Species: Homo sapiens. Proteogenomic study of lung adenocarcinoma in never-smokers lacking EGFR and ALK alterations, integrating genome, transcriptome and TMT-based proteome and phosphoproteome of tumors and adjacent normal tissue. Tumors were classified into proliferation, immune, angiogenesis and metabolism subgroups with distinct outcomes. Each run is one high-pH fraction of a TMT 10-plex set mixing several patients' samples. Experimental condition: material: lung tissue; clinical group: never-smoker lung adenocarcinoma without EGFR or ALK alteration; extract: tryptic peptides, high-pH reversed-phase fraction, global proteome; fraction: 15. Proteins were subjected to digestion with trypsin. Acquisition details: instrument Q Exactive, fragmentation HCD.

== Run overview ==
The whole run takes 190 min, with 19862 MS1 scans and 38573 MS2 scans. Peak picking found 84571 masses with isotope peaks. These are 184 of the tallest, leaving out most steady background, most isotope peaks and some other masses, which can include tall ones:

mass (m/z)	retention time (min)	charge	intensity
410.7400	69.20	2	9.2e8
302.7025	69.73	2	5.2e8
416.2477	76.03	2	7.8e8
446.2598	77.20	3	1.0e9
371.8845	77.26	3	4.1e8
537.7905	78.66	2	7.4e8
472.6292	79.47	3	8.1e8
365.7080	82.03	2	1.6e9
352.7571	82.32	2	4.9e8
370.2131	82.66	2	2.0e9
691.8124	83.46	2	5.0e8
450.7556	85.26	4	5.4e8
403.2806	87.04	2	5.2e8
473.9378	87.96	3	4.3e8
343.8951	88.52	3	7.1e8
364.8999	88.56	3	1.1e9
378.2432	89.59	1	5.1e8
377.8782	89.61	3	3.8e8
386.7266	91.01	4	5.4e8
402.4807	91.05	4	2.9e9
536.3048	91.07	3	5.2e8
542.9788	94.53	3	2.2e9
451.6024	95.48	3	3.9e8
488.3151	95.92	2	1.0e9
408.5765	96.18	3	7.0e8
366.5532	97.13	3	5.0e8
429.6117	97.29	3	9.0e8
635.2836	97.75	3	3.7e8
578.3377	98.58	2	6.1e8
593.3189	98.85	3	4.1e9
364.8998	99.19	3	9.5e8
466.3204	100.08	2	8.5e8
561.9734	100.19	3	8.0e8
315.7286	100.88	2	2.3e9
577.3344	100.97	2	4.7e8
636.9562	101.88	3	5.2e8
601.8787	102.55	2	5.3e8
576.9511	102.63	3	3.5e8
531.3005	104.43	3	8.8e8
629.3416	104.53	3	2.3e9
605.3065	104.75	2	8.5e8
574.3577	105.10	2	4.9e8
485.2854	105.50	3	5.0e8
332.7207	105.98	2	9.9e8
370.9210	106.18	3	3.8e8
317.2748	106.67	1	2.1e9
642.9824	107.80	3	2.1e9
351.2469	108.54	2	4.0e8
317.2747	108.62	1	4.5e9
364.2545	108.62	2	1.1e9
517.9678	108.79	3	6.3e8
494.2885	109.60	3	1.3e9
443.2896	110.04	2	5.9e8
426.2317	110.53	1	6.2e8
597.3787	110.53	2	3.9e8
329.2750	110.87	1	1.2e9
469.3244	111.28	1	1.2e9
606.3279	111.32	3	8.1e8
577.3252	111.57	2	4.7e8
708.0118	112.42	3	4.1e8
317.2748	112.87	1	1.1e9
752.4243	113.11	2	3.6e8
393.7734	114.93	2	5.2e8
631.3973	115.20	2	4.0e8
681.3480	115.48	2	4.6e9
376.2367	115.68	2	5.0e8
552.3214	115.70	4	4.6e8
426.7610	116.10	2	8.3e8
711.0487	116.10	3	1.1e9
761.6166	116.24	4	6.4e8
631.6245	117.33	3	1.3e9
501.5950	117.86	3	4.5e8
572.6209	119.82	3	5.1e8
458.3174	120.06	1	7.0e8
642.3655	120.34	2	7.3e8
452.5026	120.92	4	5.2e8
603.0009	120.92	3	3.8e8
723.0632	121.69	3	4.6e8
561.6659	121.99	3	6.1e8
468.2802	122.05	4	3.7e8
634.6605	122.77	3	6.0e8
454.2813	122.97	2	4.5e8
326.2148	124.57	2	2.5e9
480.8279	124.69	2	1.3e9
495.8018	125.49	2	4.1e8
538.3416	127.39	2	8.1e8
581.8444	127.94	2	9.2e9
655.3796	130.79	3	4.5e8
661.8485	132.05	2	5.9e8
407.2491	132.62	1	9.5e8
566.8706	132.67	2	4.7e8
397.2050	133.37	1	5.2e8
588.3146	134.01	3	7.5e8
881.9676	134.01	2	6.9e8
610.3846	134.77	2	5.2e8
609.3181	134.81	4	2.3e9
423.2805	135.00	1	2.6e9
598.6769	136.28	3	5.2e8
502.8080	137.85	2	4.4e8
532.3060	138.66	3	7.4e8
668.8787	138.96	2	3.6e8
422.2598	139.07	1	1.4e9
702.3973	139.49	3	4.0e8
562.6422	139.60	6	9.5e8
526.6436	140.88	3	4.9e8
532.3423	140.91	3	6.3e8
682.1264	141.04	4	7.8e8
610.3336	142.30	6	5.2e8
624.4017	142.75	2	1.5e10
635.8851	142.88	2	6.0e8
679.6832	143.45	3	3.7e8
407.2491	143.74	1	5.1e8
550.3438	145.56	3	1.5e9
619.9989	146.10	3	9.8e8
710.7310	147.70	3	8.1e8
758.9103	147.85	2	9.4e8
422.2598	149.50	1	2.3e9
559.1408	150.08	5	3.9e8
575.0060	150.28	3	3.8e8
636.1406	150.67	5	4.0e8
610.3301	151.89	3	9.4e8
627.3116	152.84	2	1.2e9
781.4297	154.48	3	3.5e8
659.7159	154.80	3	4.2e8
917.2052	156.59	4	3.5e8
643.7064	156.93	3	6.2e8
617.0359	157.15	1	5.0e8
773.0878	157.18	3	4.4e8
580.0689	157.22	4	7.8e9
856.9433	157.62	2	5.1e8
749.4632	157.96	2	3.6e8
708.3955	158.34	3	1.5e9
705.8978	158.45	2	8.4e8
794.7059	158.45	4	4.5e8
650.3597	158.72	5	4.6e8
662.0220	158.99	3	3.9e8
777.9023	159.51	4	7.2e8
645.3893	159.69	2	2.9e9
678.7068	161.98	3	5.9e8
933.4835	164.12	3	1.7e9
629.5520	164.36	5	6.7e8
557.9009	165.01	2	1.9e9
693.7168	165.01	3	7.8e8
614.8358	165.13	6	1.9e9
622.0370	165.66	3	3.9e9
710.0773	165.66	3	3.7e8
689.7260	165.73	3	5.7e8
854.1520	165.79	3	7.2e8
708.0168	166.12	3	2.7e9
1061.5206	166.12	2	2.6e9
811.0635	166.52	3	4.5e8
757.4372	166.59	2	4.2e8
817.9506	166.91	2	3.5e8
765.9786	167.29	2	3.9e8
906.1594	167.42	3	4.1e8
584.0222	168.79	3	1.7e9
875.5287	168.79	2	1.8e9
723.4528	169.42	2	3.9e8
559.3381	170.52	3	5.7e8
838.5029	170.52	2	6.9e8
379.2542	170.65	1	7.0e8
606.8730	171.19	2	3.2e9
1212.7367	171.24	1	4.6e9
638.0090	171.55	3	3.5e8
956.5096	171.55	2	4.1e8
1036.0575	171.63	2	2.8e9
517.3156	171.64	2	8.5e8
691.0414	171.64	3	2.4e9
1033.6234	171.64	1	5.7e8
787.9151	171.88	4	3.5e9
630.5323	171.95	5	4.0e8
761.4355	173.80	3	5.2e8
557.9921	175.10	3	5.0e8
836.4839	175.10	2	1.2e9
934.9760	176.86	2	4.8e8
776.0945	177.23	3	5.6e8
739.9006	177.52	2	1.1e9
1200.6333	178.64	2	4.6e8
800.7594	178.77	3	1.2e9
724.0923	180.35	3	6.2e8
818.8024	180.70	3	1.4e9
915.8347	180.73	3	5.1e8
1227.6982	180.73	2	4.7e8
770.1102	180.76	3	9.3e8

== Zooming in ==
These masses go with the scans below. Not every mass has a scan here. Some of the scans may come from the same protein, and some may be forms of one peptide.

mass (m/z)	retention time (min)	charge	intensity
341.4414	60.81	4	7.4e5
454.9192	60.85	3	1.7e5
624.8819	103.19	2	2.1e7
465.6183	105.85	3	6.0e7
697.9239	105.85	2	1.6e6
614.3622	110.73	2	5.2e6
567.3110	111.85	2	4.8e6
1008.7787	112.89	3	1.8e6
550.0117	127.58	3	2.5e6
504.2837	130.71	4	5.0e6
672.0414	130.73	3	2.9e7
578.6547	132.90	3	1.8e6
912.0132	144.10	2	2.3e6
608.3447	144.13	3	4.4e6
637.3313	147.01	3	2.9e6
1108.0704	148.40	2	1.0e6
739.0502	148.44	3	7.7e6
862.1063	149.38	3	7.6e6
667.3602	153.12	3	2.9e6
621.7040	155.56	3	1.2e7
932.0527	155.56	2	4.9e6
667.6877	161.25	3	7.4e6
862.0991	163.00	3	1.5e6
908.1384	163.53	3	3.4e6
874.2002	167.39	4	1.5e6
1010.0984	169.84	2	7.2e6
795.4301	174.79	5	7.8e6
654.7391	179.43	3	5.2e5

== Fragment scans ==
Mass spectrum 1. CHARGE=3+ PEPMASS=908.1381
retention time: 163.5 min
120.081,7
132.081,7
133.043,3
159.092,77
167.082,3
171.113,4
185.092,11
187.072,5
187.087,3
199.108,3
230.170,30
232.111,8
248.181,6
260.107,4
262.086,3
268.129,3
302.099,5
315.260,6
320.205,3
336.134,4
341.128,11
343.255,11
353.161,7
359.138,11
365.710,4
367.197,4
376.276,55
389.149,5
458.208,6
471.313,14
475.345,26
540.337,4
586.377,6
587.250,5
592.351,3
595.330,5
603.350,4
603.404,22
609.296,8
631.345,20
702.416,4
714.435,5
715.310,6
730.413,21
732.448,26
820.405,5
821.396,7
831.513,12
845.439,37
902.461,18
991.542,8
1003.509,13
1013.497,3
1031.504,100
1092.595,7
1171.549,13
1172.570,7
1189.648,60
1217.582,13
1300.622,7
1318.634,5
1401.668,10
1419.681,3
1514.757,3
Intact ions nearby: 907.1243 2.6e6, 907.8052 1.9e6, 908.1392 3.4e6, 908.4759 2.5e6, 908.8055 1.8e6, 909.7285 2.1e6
Ranked matches:
1) [+229.1629]-IQC[+57.0215]VDGEWTTLPTC[+57.0215]VEQVK[+229.1629] picked at isotope +1 - 99%
Protein: Complement factor H-related protein 5 (CFHR5, Q9BXR6)
Peak labels: imm. C(cam) at 133.04, imm. W at 159.09, PT-CO internal at 171.11, GE internal at 187.07, PT internal at 199.11, intact tag at 230.17, C[+57.0215]V-CO internal at 232.11, C[+57.0215]V internal at 260.11, TC[+57.0215] internal at 262.09, DGE internal at 302.10, a1 at 315.26, PTC[+57.0215]-H2O internal at 341.13, b1 at 343.26, PTC[+57.0215] internal at 359.14, y1 at 376.28, C[+57.0215]VE internal at 389.15, PTC[+57.0215]V internal at 458.21, b2 at 471.31, y2 at 475.35, y3-NH3 at 586.38, PTC[+57.0215]VE internal at 587.25, y8++ at 595.33, a3 at 603.35, y3 at 603.40, b3 at 631.35, a4 at 702.42, y4-H2O at 714.44, PTC[+57.0215]VEQ internal at 715.31, b4 at 730.41, y4 at 732.45, y5 at 831.51, b5 at 845.44, b6 at 902.46, y6 at 991.54, a7 at 1003.51, b7-H2O at 1013.50, b7 at 1031.50, y7 at 1092.60, y8 at 1189.65, b8 at 1217.58, b9-H2O at 1300.62, b9 at 1318.63, b10-H2O at 1401.67, b10 at 1419.68, b11-H2O at 1514.76

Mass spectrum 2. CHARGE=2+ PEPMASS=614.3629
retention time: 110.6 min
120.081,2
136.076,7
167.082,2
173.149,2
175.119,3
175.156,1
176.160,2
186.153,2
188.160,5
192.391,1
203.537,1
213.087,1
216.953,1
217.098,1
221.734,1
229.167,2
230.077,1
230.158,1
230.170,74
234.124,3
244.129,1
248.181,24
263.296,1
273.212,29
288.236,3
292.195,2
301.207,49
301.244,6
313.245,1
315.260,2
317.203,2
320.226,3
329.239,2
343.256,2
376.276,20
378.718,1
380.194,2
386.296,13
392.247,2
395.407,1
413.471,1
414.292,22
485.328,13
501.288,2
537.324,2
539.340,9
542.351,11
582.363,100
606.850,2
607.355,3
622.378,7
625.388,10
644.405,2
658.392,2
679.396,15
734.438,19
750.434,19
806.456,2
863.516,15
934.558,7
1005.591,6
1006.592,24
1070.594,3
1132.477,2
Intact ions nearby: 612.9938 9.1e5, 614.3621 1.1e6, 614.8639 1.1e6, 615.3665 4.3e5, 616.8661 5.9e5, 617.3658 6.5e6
Ranked matches:
1) [+229.1629]-AIAGM[+15.9949]YK[+229.1629] - 90%
2) [+229.1629]-ALAM[+15.9949]GYK[+229.1629] - 5%
Another sequence also explains some of the peaks.
Protein: Protein PRRC1 (PRRC1, Q96M27)
Peak labels under the best match: imm. Y at 136.08, intact tag at 230.17, a1 at 273.21, b1 at 301.21, y1 at 376.28, a2 at 386.30, b2 at 414.29, b3 at 485.33, y2 at 539.34, b4 at 542.35, p-CH4SO++ at 582.36, y3-CH4SO at 622.38, b5-CH4SO at 625.39, y4-CH4SO at 679.40, y5-CH4SO at 750.43, y6-CH4SO at 863.52

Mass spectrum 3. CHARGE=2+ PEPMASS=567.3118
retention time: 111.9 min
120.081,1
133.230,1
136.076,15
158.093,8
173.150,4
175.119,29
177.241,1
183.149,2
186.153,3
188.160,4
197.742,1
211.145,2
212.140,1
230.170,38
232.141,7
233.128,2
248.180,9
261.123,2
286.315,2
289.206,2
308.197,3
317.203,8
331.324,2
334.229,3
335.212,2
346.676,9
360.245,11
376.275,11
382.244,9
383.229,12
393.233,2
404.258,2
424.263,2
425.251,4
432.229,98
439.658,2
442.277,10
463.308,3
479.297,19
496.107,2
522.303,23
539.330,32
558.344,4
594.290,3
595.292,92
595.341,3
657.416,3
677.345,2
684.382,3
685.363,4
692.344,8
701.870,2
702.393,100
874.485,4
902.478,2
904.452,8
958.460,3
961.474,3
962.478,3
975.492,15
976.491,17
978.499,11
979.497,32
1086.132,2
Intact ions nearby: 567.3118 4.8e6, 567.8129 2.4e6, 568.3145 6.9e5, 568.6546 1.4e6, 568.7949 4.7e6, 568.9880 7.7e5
Ranked matches:
1) [+229.1629]-SDYPPLGR - 99%
Protein: Elongation factor 1-alpha 1 (EEF1A1, P68104) (or a close relative)
Peak labels: imm. Y at 136.08, y1-NH3 at 158.09, y1 at 175.12, PL-CO internal at 183.15, PL internal at 211.15, intact tag at 230.17, y2 at 232.14, YP-CO internal at 233.13, YP internal at 261.12, a1 at 289.21, PPL internal at 308.20, b1 at 317.20, y4-NH3 at 425.25, b2 at 432.23, y4 at 442.28, y5-NH3 at 522.30, y5 at 539.33, b3 at 595.29, y6-NH3 at 685.36, b4 at 692.34, y6 at 702.39, a6 at 874.49, b6 at 902.48

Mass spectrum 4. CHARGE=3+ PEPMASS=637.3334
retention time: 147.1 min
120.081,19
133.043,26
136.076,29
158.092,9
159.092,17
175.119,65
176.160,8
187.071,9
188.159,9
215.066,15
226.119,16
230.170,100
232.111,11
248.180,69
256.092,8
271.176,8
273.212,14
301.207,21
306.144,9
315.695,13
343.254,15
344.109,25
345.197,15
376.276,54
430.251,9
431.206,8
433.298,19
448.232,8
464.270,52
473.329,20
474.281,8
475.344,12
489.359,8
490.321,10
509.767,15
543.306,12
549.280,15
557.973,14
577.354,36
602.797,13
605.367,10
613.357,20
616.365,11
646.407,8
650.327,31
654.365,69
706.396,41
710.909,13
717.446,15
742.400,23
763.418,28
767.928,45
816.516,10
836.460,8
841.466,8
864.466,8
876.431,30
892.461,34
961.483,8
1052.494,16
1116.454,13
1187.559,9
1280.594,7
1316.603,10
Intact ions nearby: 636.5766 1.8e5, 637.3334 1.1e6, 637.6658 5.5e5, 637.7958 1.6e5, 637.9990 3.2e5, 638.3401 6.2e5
Ranked matches:
1) [+229.1629]-AYLEGEC[+57.0215]VEWLRR - 99%
Protein: HLA class I histocompatibility antigen, B alpha chain (HLA-B, P01889)
Peak labels: imm. C(cam) at 133.04, imm. Y at 136.08, y1-NH3 at 158.09, imm. W at 159.09, y1 at 175.12, intact tag at 230.17, a1 at 273.21, b1 at 301.21, y4++ at 315.70, b2 at 464.27, y7++ at 509.77, b3 at 577.35, y9++ at 602.80, y4-NH3 at 613.36, b4 at 706.40, y5-NH3 at 742.40, b5 at 763.42, y6-NH3 at 841.47, a6 at 864.47, b6 at 892.46, b7 at 1052.49, y9-NH3 at 1187.56, b9 at 1280.59, y10-NH3 at 1316.60

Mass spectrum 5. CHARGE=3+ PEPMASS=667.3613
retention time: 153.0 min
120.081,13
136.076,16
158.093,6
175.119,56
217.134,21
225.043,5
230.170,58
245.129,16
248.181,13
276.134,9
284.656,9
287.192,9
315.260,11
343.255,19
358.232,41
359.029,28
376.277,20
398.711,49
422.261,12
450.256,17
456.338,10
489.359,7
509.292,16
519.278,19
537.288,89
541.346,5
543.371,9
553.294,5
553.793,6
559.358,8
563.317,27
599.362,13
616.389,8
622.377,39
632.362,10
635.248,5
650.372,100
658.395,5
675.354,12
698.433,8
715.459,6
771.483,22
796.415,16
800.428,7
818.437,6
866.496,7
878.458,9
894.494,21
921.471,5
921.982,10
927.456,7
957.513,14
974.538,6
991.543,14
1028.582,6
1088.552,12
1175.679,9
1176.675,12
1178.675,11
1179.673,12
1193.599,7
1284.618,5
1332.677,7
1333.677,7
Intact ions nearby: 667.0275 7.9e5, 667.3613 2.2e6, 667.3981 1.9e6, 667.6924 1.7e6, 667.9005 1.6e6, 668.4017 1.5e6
Ranked matches:
1) [+229.1629]-GYSIPFMGSDVSVVRR picked at isotope +1 - 99%
Protein: Saccharopine dehydrogenase-like oxidoreductase (SCCPDH, Q8NBX0)
Peak labels: imm. F at 120.08, imm. Y at 136.08, y1-NH3 at 158.09, y1 at 175.12, PF-CO internal at 217.13, intact tag at 230.17, PF internal at 245.13, b1 at 287.19, y6++ at 358.23, a2 at 422.26, b2 at 450.26, a3 at 509.29, b3-H2O at 519.28, b3 at 537.29, y10++ at 553.29, y10++ isotope at 553.79, y5-NH3 at 599.36, y5 at 616.39, a4 at 622.38, b4-H2O at 632.36, PFMGSD internal at 635.25, b4 at 650.37, y12++ at 675.35, y6-NH3 at 698.43, y6 at 715.46, a6 at 866.50, b6 at 894.49, y9-NH3 at 957.51, y9 at 974.54, y10-NH3 at 1088.55, b10 at 1284.62, y12-NH3 at 1332.68, y12-NH3 isotope at 1333.68

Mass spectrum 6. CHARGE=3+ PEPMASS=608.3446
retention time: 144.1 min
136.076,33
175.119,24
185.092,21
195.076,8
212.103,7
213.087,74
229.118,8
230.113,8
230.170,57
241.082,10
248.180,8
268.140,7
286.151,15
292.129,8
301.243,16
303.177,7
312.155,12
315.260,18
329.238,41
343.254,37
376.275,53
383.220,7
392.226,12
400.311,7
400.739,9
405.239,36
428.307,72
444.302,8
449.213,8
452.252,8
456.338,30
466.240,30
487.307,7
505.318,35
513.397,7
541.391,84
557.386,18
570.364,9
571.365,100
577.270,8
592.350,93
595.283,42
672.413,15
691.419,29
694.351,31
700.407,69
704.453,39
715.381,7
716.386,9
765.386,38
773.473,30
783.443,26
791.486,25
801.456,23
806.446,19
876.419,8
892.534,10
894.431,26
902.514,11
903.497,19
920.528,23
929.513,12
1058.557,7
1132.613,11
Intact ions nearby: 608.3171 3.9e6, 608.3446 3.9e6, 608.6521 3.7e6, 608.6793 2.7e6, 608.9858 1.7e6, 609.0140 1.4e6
Ranked matches:
1) [+229.1629]-VVIYSEPDVSEK[+229.1629] - 99%
Protein: Beta/gamma crystallin domain-containing protein 1 (CRYBG1, Q9Y4K1)
Peak labels: imm. Y at 136.08, PD-CO internal at 185.09, PD internal at 213.09, intact tag at 230.17, a1 at 301.24, PDV internal at 312.16, b1 at 329.24, y1 at 376.28, a2 at 400.31, b2 at 428.31, y6++ at 452.25, y2-H2O at 487.31, y2 at 505.32, a3 at 513.40, b3 at 541.39, y3 at 592.35, y4 at 691.42, b4 at 704.45, b5-H2O at 773.47, b5 at 791.49, y5 at 806.45, a6 at 892.53, b6-H2O at 902.51, y6 at 903.50, b6 at 920.53, b8 at 1132.61
Apparently also in the isolation window: [+229.1629]-ILDETQEAVEYQR (3+), giving y1 at 175.12, y2 at 303.18, b2 at 456.34, y3 at 466.24, b3 at 571.37, y4 at 595.28, y5 at 694.35, b4 at 700.41, y6 at 765.39, b5 at 801.46, y7 at 894.43, b6 at 929.51, b7 at 1058.56

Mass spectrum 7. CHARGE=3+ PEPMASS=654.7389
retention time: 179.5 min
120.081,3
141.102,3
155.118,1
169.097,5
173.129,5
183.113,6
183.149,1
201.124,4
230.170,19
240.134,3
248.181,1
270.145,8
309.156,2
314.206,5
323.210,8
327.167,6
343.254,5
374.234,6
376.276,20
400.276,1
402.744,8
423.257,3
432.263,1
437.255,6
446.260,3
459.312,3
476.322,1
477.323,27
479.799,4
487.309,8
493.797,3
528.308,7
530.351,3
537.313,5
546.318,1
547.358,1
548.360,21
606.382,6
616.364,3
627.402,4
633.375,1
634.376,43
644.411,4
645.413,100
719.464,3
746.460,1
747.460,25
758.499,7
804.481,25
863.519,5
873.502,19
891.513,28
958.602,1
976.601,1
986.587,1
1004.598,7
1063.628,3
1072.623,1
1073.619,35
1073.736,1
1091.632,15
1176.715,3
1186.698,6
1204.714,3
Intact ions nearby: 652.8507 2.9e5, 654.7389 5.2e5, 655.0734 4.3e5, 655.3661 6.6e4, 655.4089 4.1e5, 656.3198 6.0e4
Ranked matches:
1) [+229.1629]-IGSFLGSLSLLPATK[+229.1629] - 99%
Protein: Acetyl-CoA acetyltransferase, mitochondrial (ACAT1, P24752)
Peak labels: imm. F at 120.08, PA-CO internal at 141.10, PA internal at 169.10, SL-CO internal at 173.13, SL-H2O internal at 183.11, SL internal at 201.12, intact tag at 230.17, PAT internal at 270.15, y4-H2O++ at 314.21, y4++ at 323.21, b1 at 343.25, y1 at 376.28, b2 at 400.28, a3 at 459.31, y2 at 477.32, b3 at 487.31, y3-H2O at 530.35, y3 at 548.36, a4 at 606.38, b4-H2O at 616.36, y4-H2O at 627.40, b4 at 634.38, y4 at 645.41, a5 at 719.46, b5 at 747.46, y5 at 758.50, b6 at 804.48, a7 at 863.52, b7-H2O at 873.50, b7 at 891.51, a8 at 976.60, b8-H2O at 986.59, b8 at 1004.60, a9 at 1063.63, b9-H2O at 1073.62, b9 at 1091.63, a10 at 1176.72, b10-H2O at 1186.70, b10 at 1204.71

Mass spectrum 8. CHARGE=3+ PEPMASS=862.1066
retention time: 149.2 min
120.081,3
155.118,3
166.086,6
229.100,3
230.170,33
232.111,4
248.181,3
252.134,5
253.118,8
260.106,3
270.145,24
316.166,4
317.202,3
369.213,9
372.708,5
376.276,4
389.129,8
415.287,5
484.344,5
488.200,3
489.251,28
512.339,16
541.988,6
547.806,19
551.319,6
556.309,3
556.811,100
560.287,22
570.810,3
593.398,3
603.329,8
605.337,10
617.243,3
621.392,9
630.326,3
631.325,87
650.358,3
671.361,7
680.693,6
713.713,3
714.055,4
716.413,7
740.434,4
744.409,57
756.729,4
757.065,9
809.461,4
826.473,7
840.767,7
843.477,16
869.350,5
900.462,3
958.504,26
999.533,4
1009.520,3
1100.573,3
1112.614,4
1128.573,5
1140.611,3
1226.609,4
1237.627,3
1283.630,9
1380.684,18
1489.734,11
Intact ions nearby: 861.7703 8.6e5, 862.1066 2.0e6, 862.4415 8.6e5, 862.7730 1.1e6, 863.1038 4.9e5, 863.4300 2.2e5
Ranked matches:
1) [+229.1629]-SGDAAIVDM[+15.9949]VPGK[+229.1629]PMC[+57.0215]VESF - 90%
Protein: Elongation factor 1-alpha 1 (EEF1A1, P68104) (or a close relative)
Peak labels: imm. F at 120.08, y1 at 166.09, PM internal at 229.10, intact tag at 230.17, C[+57.0215]V-CO internal at 232.11, y2 at 253.12, C[+57.0215]V internal at 260.11, b1 at 317.20, PMC[+57.0215] internal at 389.13, GK[+229.1629] internal at 415.29, PMC[+57.0215]V internal at 488.20, b3 at 489.25, PGK[+229.1629] internal at 512.34, b4 at 560.29, a5 at 603.33, PMC[+57.0215]VE internal at 617.24, b5 at 631.33, a6 at 716.41, PGK[+229.1629]PM internal at 740.43, b6 at 744.41, p-CH4SO+++ at 840.77, b7 at 843.48, y7 at 869.35, PGK[+229.1629]PMC[+57.0215] internal at 900.46, b8 at 958.50, b10-CH4SO at 1140.61, y8 at 1226.61, y9 at 1283.63, y10 at 1380.68

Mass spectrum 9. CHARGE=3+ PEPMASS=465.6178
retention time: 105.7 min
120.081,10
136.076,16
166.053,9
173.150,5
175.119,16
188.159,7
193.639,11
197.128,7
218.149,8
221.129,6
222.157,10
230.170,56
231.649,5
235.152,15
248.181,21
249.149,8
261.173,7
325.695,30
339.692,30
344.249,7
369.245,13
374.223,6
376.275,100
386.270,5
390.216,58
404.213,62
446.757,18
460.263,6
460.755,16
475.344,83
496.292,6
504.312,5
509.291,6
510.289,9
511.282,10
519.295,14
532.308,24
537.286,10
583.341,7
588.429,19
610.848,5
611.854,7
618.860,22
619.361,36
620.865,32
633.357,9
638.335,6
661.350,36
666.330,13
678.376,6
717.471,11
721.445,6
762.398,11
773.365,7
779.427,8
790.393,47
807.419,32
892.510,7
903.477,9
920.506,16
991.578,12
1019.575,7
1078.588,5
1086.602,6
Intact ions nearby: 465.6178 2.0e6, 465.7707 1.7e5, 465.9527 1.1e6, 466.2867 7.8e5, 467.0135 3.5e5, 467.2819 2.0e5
Ranked matches:
1) [+229.1629]-RYEEIVK[+229.1629] - 99%
Protein: Elongation factor 1-alpha 1 (EEF1A1, P68104) (or a close relative)
Peak labels: imm. Y at 136.08, b1++ at 193.64, intact tag at 230.17, b3++ at 339.69, y1 at 376.28, b1 at 386.27, b4++ at 404.21, b5++ at 460.76, y2 at 475.34, b6++ at 510.29, b2-NH3 at 532.31, y3 at 588.43, b3-NH3 at 661.35, b3 at 678.38, y4 at 717.47, a4 at 779.43, b4-NH3 at 790.39, b4 at 807.42, a5 at 892.51, b5-NH3 at 903.48, b5 at 920.51, a6 at 991.58, b6 at 1019.58

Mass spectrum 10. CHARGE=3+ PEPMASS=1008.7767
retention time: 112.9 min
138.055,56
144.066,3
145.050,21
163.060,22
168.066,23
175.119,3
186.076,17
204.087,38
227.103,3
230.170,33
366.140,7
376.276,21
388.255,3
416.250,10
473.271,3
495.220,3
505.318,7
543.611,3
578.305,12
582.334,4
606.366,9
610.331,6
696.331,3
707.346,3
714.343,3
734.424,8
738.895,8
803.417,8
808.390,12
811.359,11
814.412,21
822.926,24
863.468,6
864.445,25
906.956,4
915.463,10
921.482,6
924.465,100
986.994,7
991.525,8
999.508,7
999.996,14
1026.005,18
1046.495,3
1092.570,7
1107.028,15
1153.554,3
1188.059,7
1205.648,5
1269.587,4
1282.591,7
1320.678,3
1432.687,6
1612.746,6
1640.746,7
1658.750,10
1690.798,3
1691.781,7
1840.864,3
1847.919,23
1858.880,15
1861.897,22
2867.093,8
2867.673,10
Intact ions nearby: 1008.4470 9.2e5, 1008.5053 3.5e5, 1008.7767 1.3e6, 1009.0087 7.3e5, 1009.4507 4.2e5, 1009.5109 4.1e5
Ranked matches:
1) [+229.1629]-WGHN[+1378.4757]ITEFQQR picked at isotope +1 - 90%
Protein: ERO1-like protein alpha (ERO1A, Q96HE7)
Peak labels: HexNAc fragment oxonium at 138.06, HexNAc fragment oxonium at 144.07, HexNAc-2H2O oxonium at 168.07, y1 at 175.12, HexNAc-H2O oxonium at 186.08, HexNAc oxonium at 204.09, intact tag at 230.17, HexHexNAc oxonium at 366.14, a1 at 388.26, b1 at 416.25, b2 at 473.27, y4 at 578.31, a3 at 582.33, b3 at 610.33, y5 at 707.35, y6 at 808.39, Y0++ at 822.93, y7 at 921.48, Y1++ at 924.47, Y2++ at 1026.01, Y3++ at 1107.03, Y4++ at 1188.06, Y1 at 1847.92

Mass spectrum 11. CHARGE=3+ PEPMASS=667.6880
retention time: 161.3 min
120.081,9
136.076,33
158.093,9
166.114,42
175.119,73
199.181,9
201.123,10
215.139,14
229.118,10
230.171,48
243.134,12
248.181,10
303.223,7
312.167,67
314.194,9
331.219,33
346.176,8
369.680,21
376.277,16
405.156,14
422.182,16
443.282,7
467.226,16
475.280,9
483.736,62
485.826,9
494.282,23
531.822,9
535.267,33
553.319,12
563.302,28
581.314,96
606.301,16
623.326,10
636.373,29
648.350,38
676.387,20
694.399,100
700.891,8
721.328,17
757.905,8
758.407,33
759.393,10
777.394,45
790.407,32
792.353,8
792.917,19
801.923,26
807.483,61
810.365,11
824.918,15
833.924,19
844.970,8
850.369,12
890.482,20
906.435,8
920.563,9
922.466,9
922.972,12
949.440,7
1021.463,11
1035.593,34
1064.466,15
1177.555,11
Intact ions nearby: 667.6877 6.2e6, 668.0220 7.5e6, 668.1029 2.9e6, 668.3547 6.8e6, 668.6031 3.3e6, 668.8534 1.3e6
Ranked matches:
1) [+229.1629]-TYSLLLDVEDYERR - 99%
Protein: Protein PAT1 homolog 1 (PATL1, Q86TB9)
Peak labels: imm. Y at 136.08, y1-NH3 at 158.09, y2++ at 166.11, y1 at 175.12, SL internal at 201.12, LD internal at 229.12, intact tag at 230.17, a1 at 303.22, y4++ at 312.17, y2-NH3 at 314.19, b1 at 331.22, y5++ at 369.68, y7++ at 483.74, b2 at 494.28, a3 at 553.32, b3-H2O at 563.30, b3 at 581.31, y4-NH3 at 606.30, y4 at 623.33, b4-H2O at 676.39, b4 at 694.40, y5-NH3 at 721.33, b5 at 807.48, y6-NH3 at 850.37, b6 at 920.56, y7-NH3 at 949.44, b7 at 1035.59, y8-NH3 at 1064.47, y9-NH3 at 1177.56

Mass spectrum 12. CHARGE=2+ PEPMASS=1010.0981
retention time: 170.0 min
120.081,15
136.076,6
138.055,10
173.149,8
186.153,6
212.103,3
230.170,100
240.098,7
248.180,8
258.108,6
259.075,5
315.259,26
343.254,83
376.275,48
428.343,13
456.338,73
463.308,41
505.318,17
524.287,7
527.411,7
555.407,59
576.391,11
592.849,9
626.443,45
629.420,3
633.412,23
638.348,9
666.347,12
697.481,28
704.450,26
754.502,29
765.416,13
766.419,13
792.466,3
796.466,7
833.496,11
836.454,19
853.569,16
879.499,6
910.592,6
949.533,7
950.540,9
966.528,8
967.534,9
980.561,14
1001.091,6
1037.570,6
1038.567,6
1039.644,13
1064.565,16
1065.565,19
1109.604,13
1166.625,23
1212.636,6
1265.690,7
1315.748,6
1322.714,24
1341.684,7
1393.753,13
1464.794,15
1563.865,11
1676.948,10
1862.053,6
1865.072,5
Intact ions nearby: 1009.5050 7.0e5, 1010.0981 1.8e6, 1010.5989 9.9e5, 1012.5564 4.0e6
Ranked matches:
1) [+229.1629]-LIVAAGVGEFEAGISK[+229.1629] - 99%
Protein: Elongation factor 1-alpha 1 (EEF1A1, P68104) (or a close relative)
Peak labels: imm. F at 120.08, intact tag at 230.17, EAG-H2O internal at 240.10, EAG internal at 258.11, a1 at 315.26, b1 at 343.25, y1 at 376.28, a2 at 428.34, b2 at 456.34, y2 at 463.31, a3 at 527.41, b3 at 555.41, y3 at 576.39, b4 at 626.44, y4 at 633.41, b5 at 697.48, y5 at 704.45, b6 at 754.50, y6 at 833.50, b7 at 853.57, b8 at 910.59, y7 at 980.56, p-H2O++ at 1001.09, b9 at 1039.64, y8 at 1109.60, y9 at 1166.63, y10 at 1265.69, b11 at 1315.75, y11 at 1322.71, y12 at 1393.75, y13 at 1464.79, y14 at 1563.87, y15 at 1676.95

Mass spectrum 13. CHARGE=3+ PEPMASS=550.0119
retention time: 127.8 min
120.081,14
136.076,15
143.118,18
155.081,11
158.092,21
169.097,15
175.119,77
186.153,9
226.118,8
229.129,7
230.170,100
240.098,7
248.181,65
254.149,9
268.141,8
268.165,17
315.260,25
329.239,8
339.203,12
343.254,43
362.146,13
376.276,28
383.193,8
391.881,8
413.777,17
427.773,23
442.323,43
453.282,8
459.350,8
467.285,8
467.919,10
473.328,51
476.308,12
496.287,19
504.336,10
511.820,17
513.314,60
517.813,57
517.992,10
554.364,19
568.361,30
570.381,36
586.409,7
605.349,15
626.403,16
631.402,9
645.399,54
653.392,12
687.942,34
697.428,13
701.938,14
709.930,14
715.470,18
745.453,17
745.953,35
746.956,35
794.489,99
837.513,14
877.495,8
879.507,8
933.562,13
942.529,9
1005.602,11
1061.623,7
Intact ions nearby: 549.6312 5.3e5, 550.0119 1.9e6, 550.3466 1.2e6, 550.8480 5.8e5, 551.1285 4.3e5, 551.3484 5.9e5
Ranked matches:
1) [+229.1629]-LVQQRPALPGLAR - 99%
Protein: HEAT repeat-containing protein 3 (HEATR3, Q7Z4Q2)
Peak labels: PG internal at 155.08, y1-NH3 at 158.09, PA internal at 169.10, y1 at 175.12, y2-NH3 at 229.13, intact tag at 230.17, LPG internal at 268.17, a1 at 315.26, ALPG internal at 339.20, b1 at 343.25, b5++ at 427.77, b2 at 442.32, y9-NH3++ at 467.29, y5-NH3 at 496.29, b7++ at 511.82, y5 at 513.31, b8++ at 568.36, b3 at 570.38, y6 at 626.40, b10++ at 645.40, y12++ at 653.39, b11++ at 701.94, y8 at 794.49, b5-NH3 at 837.51, y9-NH3 at 933.56, b7-NH3 at 1005.60, y10-NH3 at 1061.62

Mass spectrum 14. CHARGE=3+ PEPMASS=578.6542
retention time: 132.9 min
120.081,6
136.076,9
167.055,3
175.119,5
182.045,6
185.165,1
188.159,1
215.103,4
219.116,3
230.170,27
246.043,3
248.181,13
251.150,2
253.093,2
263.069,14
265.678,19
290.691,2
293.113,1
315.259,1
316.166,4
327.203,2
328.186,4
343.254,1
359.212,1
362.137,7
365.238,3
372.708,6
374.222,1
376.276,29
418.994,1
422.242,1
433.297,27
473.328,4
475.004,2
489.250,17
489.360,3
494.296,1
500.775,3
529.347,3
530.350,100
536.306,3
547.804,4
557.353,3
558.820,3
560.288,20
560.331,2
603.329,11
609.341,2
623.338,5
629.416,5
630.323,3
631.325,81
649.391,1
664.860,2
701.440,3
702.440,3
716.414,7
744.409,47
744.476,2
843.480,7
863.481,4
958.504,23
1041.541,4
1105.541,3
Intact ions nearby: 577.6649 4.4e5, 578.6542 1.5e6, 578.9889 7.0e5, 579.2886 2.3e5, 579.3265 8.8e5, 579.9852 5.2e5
Against scan 8, this peptide measures about 850.36 Da lighter. The peaks in common include scan 8's b3, b4, b5, b6, b7 and b8.
Ranked matches:
1) [+229.1629]-SGDAAIVDM[+15.9949]VPGK[+229.1629] - 99%
Protein: Elongation factor 1-alpha 1 (EEF1A1, P68104) (or a close relative)
Peak labels: VD internal at 215.10, intact tag at 230.17, DM[+15.9949] internal at 263.07, y3++ at 265.68, IVD internal at 328.19, VDM[+15.9949] internal at 362.14, b2 at 374.22, y1 at 376.28, y2 at 433.30, b3 at 489.25, y3 at 530.35, b4 at 560.29, a5 at 603.33, y4 at 629.42, b5 at 631.33, a6 at 716.41, b6 at 744.41, b7 at 843.48, b8 at 958.50, b9-CH4SO at 1041.54, b9 at 1105.54

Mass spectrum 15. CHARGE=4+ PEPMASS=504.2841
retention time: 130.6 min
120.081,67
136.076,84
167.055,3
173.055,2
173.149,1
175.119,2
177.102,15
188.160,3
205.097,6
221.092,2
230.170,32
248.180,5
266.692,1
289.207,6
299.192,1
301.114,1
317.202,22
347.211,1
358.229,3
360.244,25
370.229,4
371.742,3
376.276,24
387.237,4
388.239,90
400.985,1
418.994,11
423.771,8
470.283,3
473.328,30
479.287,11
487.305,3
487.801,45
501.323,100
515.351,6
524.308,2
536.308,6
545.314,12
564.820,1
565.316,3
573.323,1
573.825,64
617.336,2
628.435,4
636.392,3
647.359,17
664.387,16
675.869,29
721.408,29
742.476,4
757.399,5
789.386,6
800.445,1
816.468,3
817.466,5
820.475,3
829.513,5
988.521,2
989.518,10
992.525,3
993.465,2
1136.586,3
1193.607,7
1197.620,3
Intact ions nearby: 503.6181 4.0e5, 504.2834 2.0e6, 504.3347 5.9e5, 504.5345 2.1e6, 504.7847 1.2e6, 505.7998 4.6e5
Ranked matches:
1) [+229.1629]-SAIYGFGDQSNLRK[+229.1629] - 99%
Protein: Saccharopine dehydrogenase-like oxidoreductase (SCCPDH, Q8NBX0)
Peak labels: imm. F at 120.08, imm. Y at 136.08, GD internal at 173.06, GF-CO internal at 177.10, GF internal at 205.10, YG internal at 221.09, intact tag at 230.17, y2++ at 266.69, a1 at 289.21, GDQ internal at 301.11, b1 at 317.20, a2 at 360.24, b2-H2O at 370.23, y4-NH3++ at 371.74, y1 at 376.28, b2 at 388.24, y5++ at 423.77, a3 at 473.33, y6-NH3++ at 479.29, y6++ at 487.80, b3 at 501.32, y2-NH3 at 515.35, y7-H2O++ at 536.31, y7++ at 545.31, y8-H2O++ at 564.82, y8-NH3++ at 565.32, y8++ at 573.83, y3-NH3 at 628.44, a4 at 636.39, y9++ at 647.36, b4 at 664.39, y10++ at 675.87, b5 at 721.41, y4-NH3 at 742.48, y11++ at 757.40, y5-NH3 at 829.51

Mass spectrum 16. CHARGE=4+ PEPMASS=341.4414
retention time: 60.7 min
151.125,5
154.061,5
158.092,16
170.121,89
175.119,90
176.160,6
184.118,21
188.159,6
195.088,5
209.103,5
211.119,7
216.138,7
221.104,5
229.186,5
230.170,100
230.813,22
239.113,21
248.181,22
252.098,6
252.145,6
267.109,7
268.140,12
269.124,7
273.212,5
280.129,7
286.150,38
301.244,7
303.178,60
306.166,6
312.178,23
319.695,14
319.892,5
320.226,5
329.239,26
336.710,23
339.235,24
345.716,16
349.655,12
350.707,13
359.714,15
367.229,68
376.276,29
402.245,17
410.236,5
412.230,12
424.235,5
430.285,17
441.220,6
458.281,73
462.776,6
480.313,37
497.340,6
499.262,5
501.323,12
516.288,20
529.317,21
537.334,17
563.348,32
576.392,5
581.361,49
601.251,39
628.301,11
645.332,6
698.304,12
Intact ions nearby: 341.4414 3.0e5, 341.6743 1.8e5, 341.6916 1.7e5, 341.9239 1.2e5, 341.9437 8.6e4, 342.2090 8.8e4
Ranked matches:
1) [+229.1629]-HLTHENVQR - 99%
Protein: Splicing factor 3A subunit 3 (SF3A3, Q12874)
Peak labels: y1-NH3 at 158.09, y1 at 175.12, b1++ at 184.12, TH-CO internal at 211.12, TH-H2O internal at 221.10, intact tag at 230.17, TH internal at 239.11, HE internal at 267.11, y2-NH3 at 286.15, y2 at 303.18, a1 at 339.24, b4-H2O++ at 350.71, b4++ at 359.71, b1 at 367.23, y3 at 402.25, b5++ at 424.24, b2 at 480.31, y4-NH3 at 499.26, y4 at 516.29, b3-H2O at 563.35, b3 at 581.36, y5-NH3 at 628.30, y5 at 645.33
Apparently also in the isolation window: [+229.1629]-VEAHPC[+57.0215]EHR (4+), giving y2 at 312.18, y3 at 441.22, b2 at 458.28, b3 at 529.32, y4 at 601.25, y5 at 698.30

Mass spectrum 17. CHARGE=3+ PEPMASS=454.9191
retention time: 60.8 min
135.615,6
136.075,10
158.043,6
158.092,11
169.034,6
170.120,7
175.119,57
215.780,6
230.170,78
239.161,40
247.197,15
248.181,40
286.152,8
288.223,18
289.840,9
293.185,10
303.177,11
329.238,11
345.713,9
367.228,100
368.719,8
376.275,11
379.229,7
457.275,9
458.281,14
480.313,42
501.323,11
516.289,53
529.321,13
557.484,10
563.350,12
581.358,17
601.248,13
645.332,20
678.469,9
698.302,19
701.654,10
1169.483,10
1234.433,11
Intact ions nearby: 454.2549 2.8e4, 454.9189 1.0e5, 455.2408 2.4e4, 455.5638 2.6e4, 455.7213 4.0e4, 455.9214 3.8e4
Same neutral mass as scan 16, in a different charge state and at about the same time. Shared peaks include scan 16's b1, b2, b3, y1, y2, y4 and y5.
Ranked matches:
1) [+229.1629]-HLTHENVQR - 99%
Protein: Splicing factor 3A subunit 3 (SF3A3, Q12874)
Peak labels: y1-NH3 at 158.09, y1 at 175.12, intact tag at 230.17, y2-NH3 at 286.15, y2 at 303.18, b1 at 367.23, b2 at 480.31, y4 at 516.29, b3-H2O at 563.35, b3 at 581.36, y5 at 645.33

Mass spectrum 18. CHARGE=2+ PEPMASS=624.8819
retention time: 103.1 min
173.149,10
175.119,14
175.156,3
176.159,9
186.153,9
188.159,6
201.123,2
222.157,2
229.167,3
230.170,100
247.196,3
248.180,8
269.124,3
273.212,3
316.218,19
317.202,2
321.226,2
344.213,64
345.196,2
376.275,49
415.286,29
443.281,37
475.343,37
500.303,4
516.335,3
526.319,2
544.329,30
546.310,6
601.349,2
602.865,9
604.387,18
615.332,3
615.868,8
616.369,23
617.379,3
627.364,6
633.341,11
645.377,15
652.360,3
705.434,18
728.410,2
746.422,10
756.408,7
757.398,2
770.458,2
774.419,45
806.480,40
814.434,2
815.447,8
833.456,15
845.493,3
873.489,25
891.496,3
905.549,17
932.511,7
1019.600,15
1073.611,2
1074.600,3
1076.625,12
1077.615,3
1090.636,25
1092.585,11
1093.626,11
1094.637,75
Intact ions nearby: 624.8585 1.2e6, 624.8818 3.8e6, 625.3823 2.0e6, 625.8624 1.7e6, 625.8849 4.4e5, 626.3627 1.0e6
Ranked matches:
1) [+229.1629]-NVTTEVK[+229.1629] - 99%
Protein: Elongation factor 1-alpha 1 (EEF1A1, P68104) (or a close relative)
Peak labels: VT internal at 201.12, intact tag at 230.17, a1 at 316.22, b1 at 344.21, y1 at 376.28, a2 at 415.29, b2 at 443.28, y2 at 475.34, a3 at 516.34, b3-H2O at 526.32, b3 at 544.33, y3 at 604.39, p-NH3++ at 616.37, a4 at 617.38, b4-H2O at 627.36, b4 at 645.38, y4 at 705.43, a5 at 746.42, b5-H2O at 756.41, b5-NH3 at 757.40, b5 at 774.42, y5 at 806.48, a6 at 845.49, b6 at 873.49, y6 at 905.55

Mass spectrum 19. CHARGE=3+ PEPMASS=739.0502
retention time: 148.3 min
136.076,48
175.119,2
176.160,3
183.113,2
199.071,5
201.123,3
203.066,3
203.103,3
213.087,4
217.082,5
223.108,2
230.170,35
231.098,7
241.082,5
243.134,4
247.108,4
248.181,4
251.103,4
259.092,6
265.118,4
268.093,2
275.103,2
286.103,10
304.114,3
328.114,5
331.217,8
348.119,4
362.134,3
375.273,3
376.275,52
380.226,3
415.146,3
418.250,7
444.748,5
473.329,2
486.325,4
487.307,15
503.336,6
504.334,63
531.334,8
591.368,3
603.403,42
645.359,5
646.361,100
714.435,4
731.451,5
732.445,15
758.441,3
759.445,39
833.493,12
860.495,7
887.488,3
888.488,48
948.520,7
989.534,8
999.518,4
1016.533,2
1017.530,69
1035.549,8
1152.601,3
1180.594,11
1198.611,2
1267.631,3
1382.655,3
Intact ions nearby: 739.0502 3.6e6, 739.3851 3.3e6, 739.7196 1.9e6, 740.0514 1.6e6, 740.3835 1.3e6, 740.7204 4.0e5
Ranked matches:
1) [+229.1629]-TSLDIEEYSDTEVQK[+229.1629] - 99%
Protein: Thiopurine S-methyltransferase (TPMT, P51580)
Peak labels: imm. Y at 136.08, SL-H2O internal at 183.11, DT-H2O internal at 199.07, SL internal at 201.12, SD internal at 203.07, TE-CO internal at 203.10, TE-H2O internal at 213.09, DT internal at 217.08, YS-CO internal at 223.11, intact tag at 230.17, TE internal at 231.10, EE-H2O internal at 241.08, IE internal at 243.13, YS internal at 251.10, EE internal at 259.09, SDT-H2O internal at 286.10, SDT internal at 304.11, b1 at 331.22, y1 at 376.28, b2 at 418.25, y2-H2O at 486.33, y2-NH3 at 487.31, a3 at 503.34, y2 at 504.33, b3 at 531.33, y3 at 603.40, b4 at 646.36, y4-H2O at 714.44, a5 at 731.45, y4 at 732.45, b5 at 759.45, y5 at 833.49, a6 at 860.50, b6 at 888.49, y6 at 948.52, a7 at 989.53, b7-H2O at 999.52, b7 at 1017.53, y7 at 1035.55, a8 at 1152.60, b8 at 1180.59, y8 at 1198.61, b9 at 1267.63, b10 at 1382.66

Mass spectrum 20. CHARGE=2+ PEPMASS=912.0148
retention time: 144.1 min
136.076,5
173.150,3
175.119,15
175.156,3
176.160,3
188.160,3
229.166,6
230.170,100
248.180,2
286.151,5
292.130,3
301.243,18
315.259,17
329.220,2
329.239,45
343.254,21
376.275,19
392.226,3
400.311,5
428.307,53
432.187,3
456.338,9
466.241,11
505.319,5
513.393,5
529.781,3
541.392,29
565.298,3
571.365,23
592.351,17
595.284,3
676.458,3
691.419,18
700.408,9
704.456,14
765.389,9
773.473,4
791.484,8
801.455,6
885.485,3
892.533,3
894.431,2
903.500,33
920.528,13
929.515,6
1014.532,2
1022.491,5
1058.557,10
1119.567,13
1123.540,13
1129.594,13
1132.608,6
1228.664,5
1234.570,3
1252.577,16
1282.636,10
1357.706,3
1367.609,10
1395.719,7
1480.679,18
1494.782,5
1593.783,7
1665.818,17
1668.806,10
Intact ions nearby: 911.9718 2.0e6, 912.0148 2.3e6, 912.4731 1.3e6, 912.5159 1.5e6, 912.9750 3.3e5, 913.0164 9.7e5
The same neutral mass as scan 6, at another charge and at about the same time. The peaks in common include that scan's b5, b6, b8, y1, y2, y3, y4 and y6.
Ranked matches:
1) [+229.1629]-VVIYSEPDVSEK[+229.1629] - 99%
Protein: Beta/gamma crystallin domain-containing protein 1 (CRYBG1, Q9Y4K1)
Peak labels: imm. Y at 136.08, intact tag at 230.17, a1 at 301.24, b1 at 329.24, y1 at 376.28, a2 at 400.31, b2 at 428.31, y2 at 505.32, a3 at 513.39, b3 at 541.39, y3 at 592.35, a4 at 676.46, y4 at 691.42, b4 at 704.46, b5-H2O at 773.47, b5 at 791.48, y6-H2O at 885.49, a6 at 892.53, y6 at 903.50, b6 at 920.53, y7-H2O at 1014.53, y8 at 1119.57, b8 at 1132.61, y9 at 1282.64, y10 at 1395.72, y11 at 1494.78
Apparently also in the isolation window: [+229.1629]-ILDETQEAVEYQR (2+), giving y1 at 175.12, b2 at 456.34, y3 at 466.24, b3 at 571.37, y4 at 595.28, b4 at 700.41, y6 at 765.39, b5 at 801.46, y7 at 894.43, b6 at 929.52, y8 at 1022.49, b7 at 1058.56, y9 at 1123.54, b8 at 1129.59, b9 at 1228.66, y10 at 1252.58, b10 at 1357.71, y11 at 1367.61

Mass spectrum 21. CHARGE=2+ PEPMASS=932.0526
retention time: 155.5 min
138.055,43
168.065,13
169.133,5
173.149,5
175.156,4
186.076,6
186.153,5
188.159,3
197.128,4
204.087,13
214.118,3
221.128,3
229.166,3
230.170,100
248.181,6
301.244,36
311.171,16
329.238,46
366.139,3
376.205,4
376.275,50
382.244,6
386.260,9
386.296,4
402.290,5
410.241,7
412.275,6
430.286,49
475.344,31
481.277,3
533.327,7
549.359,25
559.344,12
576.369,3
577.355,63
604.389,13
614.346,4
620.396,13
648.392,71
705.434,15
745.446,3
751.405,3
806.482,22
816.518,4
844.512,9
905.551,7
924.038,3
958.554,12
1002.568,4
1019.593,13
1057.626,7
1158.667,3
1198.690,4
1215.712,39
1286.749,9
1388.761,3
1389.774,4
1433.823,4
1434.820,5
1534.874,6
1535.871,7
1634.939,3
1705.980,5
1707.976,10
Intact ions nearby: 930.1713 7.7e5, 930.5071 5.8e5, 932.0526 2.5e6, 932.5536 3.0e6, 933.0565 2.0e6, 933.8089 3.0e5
Relative to scan 18, this peptide measures about 614.34 Da heavier. Recurring here: that scan's y1, y2, y3, y4, y5 and y6. Moved by the same mass: that scan's b1 to 958.55 (b7 here), b2 to 1057.63 (b8 here), b3 to 1158.67 (b9 here), b5 to 1388.76 (b11 here).
Ranked matches:
1) [+229.1629]-VTFAPVNVTTEVK[+229.1629] - 99%
Protein: Elongation factor 1-alpha 1 (EEF1A1, P68104) (or a close relative)
Peak labels: PV-CO internal at 169.13, PV internal at 197.13, VN internal at 214.12, intact tag at 230.17, a1 at 301.24, PVN internal at 311.17, b1 at 329.24, y1 at 376.28, a2 at 402.29, PVNV internal at 410.24, b2-H2O at 412.28, b2 at 430.29, y2 at 475.34, a3 at 549.36, b3-H2O at 559.34, b3 at 577.36, y3 at 604.39, a4 at 620.40, b4 at 648.39, y4 at 705.43, b5 at 745.45, y5 at 806.48, a6 at 816.52, b6 at 844.51, y6 at 905.55, b7 at 958.55, y7-NH3 at 1002.57, y7 at 1019.59, b8 at 1057.63, b9 at 1158.67, y9-NH3 at 1198.69, y9 at 1215.71, y10 at 1286.75, b11 at 1388.76, b11 isotope at 1389.77, y11 at 1433.82, y11 isotope at 1434.82, y12 at 1534.87, y12 isotope at 1535.87

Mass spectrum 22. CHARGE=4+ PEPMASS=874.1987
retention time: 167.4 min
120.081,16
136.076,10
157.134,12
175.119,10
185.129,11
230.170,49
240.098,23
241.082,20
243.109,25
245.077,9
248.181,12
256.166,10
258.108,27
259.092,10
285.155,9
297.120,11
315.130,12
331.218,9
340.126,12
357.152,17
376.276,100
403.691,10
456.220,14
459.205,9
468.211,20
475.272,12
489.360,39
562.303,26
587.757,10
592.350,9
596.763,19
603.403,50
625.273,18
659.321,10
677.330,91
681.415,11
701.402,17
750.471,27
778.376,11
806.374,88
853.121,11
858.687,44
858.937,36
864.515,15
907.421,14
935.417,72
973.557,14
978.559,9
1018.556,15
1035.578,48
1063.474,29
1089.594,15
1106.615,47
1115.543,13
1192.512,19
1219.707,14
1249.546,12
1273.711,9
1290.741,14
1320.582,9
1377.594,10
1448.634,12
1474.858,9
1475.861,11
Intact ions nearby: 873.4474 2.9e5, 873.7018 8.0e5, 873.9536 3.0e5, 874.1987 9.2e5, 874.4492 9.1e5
Ranked matches:
1) [+229.1629]-TSGSDEEQEGAGAIN[+0.9840]QNVALAIAGNNFNLK[+229.1629] picked at isotope +2 - 40%
2) [+229.1629]-TSGSDEEQEGAGAINQN[+0.9840]VALAIAGNNFNLK[+229.1629] picked at isotope +2 - 35%
3) [+229.1629]-TSGSDEEQEGAGAINQ[+0.9840]NVALAIAGNNFNLK[+229.1629] picked at isotope +2 - 10%
4) [+229.1629]-TSGSDEEQEGAGAINQNVALAIAGNNFNLK[+229.1629] picked at isotope +3 - 5%
The extra dalton could be deamidation or an isotope peak.
Protein: Dedicator of cytokinesis protein 8 (DOCK8, Q8NF50)
Peak labels under the best match: imm. F at 120.08, AI-CO internal at 157.13, AI internal at 185.13, intact tag at 230.17, EQ-H2O internal at 240.10, EE-H2O internal at 241.08, QN internal at 243.11, DE internal at 245.08, ALA internal at 256.17, EQ internal at 258.11, EE internal at 259.09, NVA internal at 285.16, QEG-H2O internal at 297.12, QEG internal at 315.13, b1 at 331.22, AGNN internal at 357.15, y1 at 376.28, b3 at 475.27, y2 at 489.36, b4 at 562.30, y3 at 603.40, b5-H2O at 659.32, b5 at 677.33, y4 at 750.47, a6 at 778.38, b6 at 806.37, y5 at 864.52, a7 at 907.42, b7 at 935.42, y6 at 978.56, y7-NH3 at 1018.56, y7 at 1035.58, b8 at 1063.47, y8-NH3 at 1089.59, y8 at 1106.62, b9 at 1192.51, y9 at 1219.71, b10 at 1249.55, y10-NH3 at 1273.71, y10 at 1290.74, b11 at 1320.58, b12 at 1377.59, b13 at 1448.63, y12 at 1474.86, y12 isotope at 1475.86

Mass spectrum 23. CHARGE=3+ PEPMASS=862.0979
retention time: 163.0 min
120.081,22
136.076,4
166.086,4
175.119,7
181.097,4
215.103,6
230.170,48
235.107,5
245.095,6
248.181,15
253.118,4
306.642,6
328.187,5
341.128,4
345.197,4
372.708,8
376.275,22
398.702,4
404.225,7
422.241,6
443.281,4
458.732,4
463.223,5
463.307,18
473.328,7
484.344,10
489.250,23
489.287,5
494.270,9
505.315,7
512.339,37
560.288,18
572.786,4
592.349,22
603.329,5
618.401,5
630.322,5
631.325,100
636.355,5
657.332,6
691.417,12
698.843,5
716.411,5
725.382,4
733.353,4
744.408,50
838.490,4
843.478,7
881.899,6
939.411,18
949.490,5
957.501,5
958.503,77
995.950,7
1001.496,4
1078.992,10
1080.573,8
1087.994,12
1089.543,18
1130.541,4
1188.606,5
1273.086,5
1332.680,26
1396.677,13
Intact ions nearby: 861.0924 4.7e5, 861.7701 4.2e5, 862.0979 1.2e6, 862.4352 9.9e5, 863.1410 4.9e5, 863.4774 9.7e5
The same precursor as scan 8, but 14 min later. A modification may sit on another residue here, which would move the fragments between the two sites. The peaks in common include that scan's b3, b4, b5, b6, b7, b8, y1 and y2.
Ranked matches:
1) [+229.1629]-SGDAAIVDMVP[+15.9949]GK[+229.1629]PMC[+57.0215]VESF - 75%
2) [+229.1629]-SGDAAIVDMVPGK[+229.1629]PM[+15.9949]C[+57.0215]VESF - 15%
Localization is not certain.
Protein: Elongation factor 1-alpha 1 (EEF1A1, P68104) (or a close relative)
Peak labels under the best match: imm. F at 120.08, y1 at 166.09, VD internal at 215.10, intact tag at 230.17, y2-H2O at 235.11, y2 at 253.12, IVD internal at 328.19, b3 at 489.25, GK[+229.1629]P internal at 512.34, b4 at 560.29, a5 at 603.33, b5 at 631.33, y10++ at 698.84, a6 at 716.41, b6 at 744.41, b7 at 843.48, b8 at 958.50, b9 at 1089.54, b10 at 1188.61, y10 at 1396.68

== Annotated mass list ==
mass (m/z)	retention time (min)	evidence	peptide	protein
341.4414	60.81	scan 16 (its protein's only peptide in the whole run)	[+229.1629]-HLTHENVQR	SF3A3 (rests on one peptide)
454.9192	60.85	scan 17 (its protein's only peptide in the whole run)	[+229.1629]-HLTHENVQR	SF3A3 (rests on one peptide)
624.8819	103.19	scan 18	[+229.1629]-NVTTEVK[+229.1629]	EEF1A1 (or a close relative)
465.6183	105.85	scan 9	[+229.1629]-RYEEIVK[+229.1629]	EEF1A1 (or a close relative)
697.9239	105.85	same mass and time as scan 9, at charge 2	[+229.1629]-RYEEIVK[+229.1629]	EEF1A1 (or a close relative)
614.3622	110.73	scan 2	[+229.1629]-AIAGM[+15.9949]YK[+229.1629]	PRRC1
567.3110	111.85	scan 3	[+229.1629]-SDYPPLGR	EEF1A1 (or a close relative)
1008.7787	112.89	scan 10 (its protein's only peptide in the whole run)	[+229.1629]-WGHN[+1378.4757]ITEFQQR picked at isotope +1	ERO1A (rests on one peptide)
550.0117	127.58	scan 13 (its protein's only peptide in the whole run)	[+229.1629]-LVQQRPALPGLAR	HEATR3 (rests on one peptide)
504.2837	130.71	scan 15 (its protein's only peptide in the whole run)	[+229.1629]-SAIYGFGDQSNLRK[+229.1629]	SCCPDH (rests on one peptide)
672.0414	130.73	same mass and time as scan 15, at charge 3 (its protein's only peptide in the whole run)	[+229.1629]-SAIYGFGDQSNLRK[+229.1629]	SCCPDH (rests on one peptide)
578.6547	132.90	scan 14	[+229.1629]-SGDAAIVDM[+15.9949]VPGK[+229.1629]	EEF1A1 (or a close relative)
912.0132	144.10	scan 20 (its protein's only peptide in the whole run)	[+229.1629]-VVIYSEPDVSEK[+229.1629]	CRYBG1 (rests on one peptide)
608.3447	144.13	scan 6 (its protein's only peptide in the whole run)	[+229.1629]-VVIYSEPDVSEK[+229.1629]	CRYBG1 (rests on one peptide)
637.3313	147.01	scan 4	[+229.1629]-AYLEGEC[+57.0215]VEWLRR	HLA-B
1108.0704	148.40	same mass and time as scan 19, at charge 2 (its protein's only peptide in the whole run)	[+229.1629]-TSLDIEEYSDTEVQK[+229.1629]	TPMT (rests on one peptide)
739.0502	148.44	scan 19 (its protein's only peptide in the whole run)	[+229.1629]-TSLDIEEYSDTEVQK[+229.1629]	TPMT (rests on one peptide)
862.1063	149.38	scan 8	[+229.1629]-SGDAAIVDM[+15.9949]VPGK[+229.1629]PMC[+57.0215]VESF	EEF1A1 (or a close relative)
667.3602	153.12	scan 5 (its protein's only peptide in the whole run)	[+229.1629]-GYSIPFMGSDVSVVRR picked at isotope +1	SCCPDH (rests on one peptide)
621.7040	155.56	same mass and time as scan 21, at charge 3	[+229.1629]-VTFAPVNVTTEVK[+229.1629]	EEF1A1 (or a close relative)
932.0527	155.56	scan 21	[+229.1629]-VTFAPVNVTTEVK[+229.1629]	EEF1A1 (or a close relative)
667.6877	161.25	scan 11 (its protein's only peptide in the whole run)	[+229.1629]-TYSLLLDVEDYERR	PATL1 (rests on one peptide)
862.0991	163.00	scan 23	[+229.1629]-SGDAAIVDMVP[+15.9949]GK[+229.1629]PMC[+57.0215]VESF (site uncertain)	EEF1A1 (or a close relative)
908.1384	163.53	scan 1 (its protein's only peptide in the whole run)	[+229.1629]-IQC[+57.0215]VDGEWTTLPTC[+57.0215]VEQVK[+229.1629] picked at isotope +1	CFHR5 (rests on one peptide)
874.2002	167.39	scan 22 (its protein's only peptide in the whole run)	[+229.1629]-TSGSDEEQEGAGAIN[+0.9840]QNVALAIAGNNFNLK[+229.1629] picked at isotope +2 (uncertain)	DOCK8 (rests on one peptide)
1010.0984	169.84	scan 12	[+229.1629]-LIVAAGVGEFEAGISK[+229.1629]	EEF1A1 (or a close relative)
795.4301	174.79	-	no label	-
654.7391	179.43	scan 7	[+229.1629]-IGSFLGSLSLLPATK[+229.1629]	ACAT1

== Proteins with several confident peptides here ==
- Scans 3, 8, 9, 12, 14, 18, 21 and 23: 7 peptides of Elongation factor 1-alpha 1 (EEF1A1, P68104). These scans cover residues 114-129, 166-172, 278-290 and 396-423 of its 462 residues. Each could also come from a close relative.
- Scans 5 and 15: 2 peptides of Saccharopine dehydrogenase-like oxidoreductase (SCCPDH, Q8NBX0). These scans cover residues 199-212 and 243-258 of its 429 residues.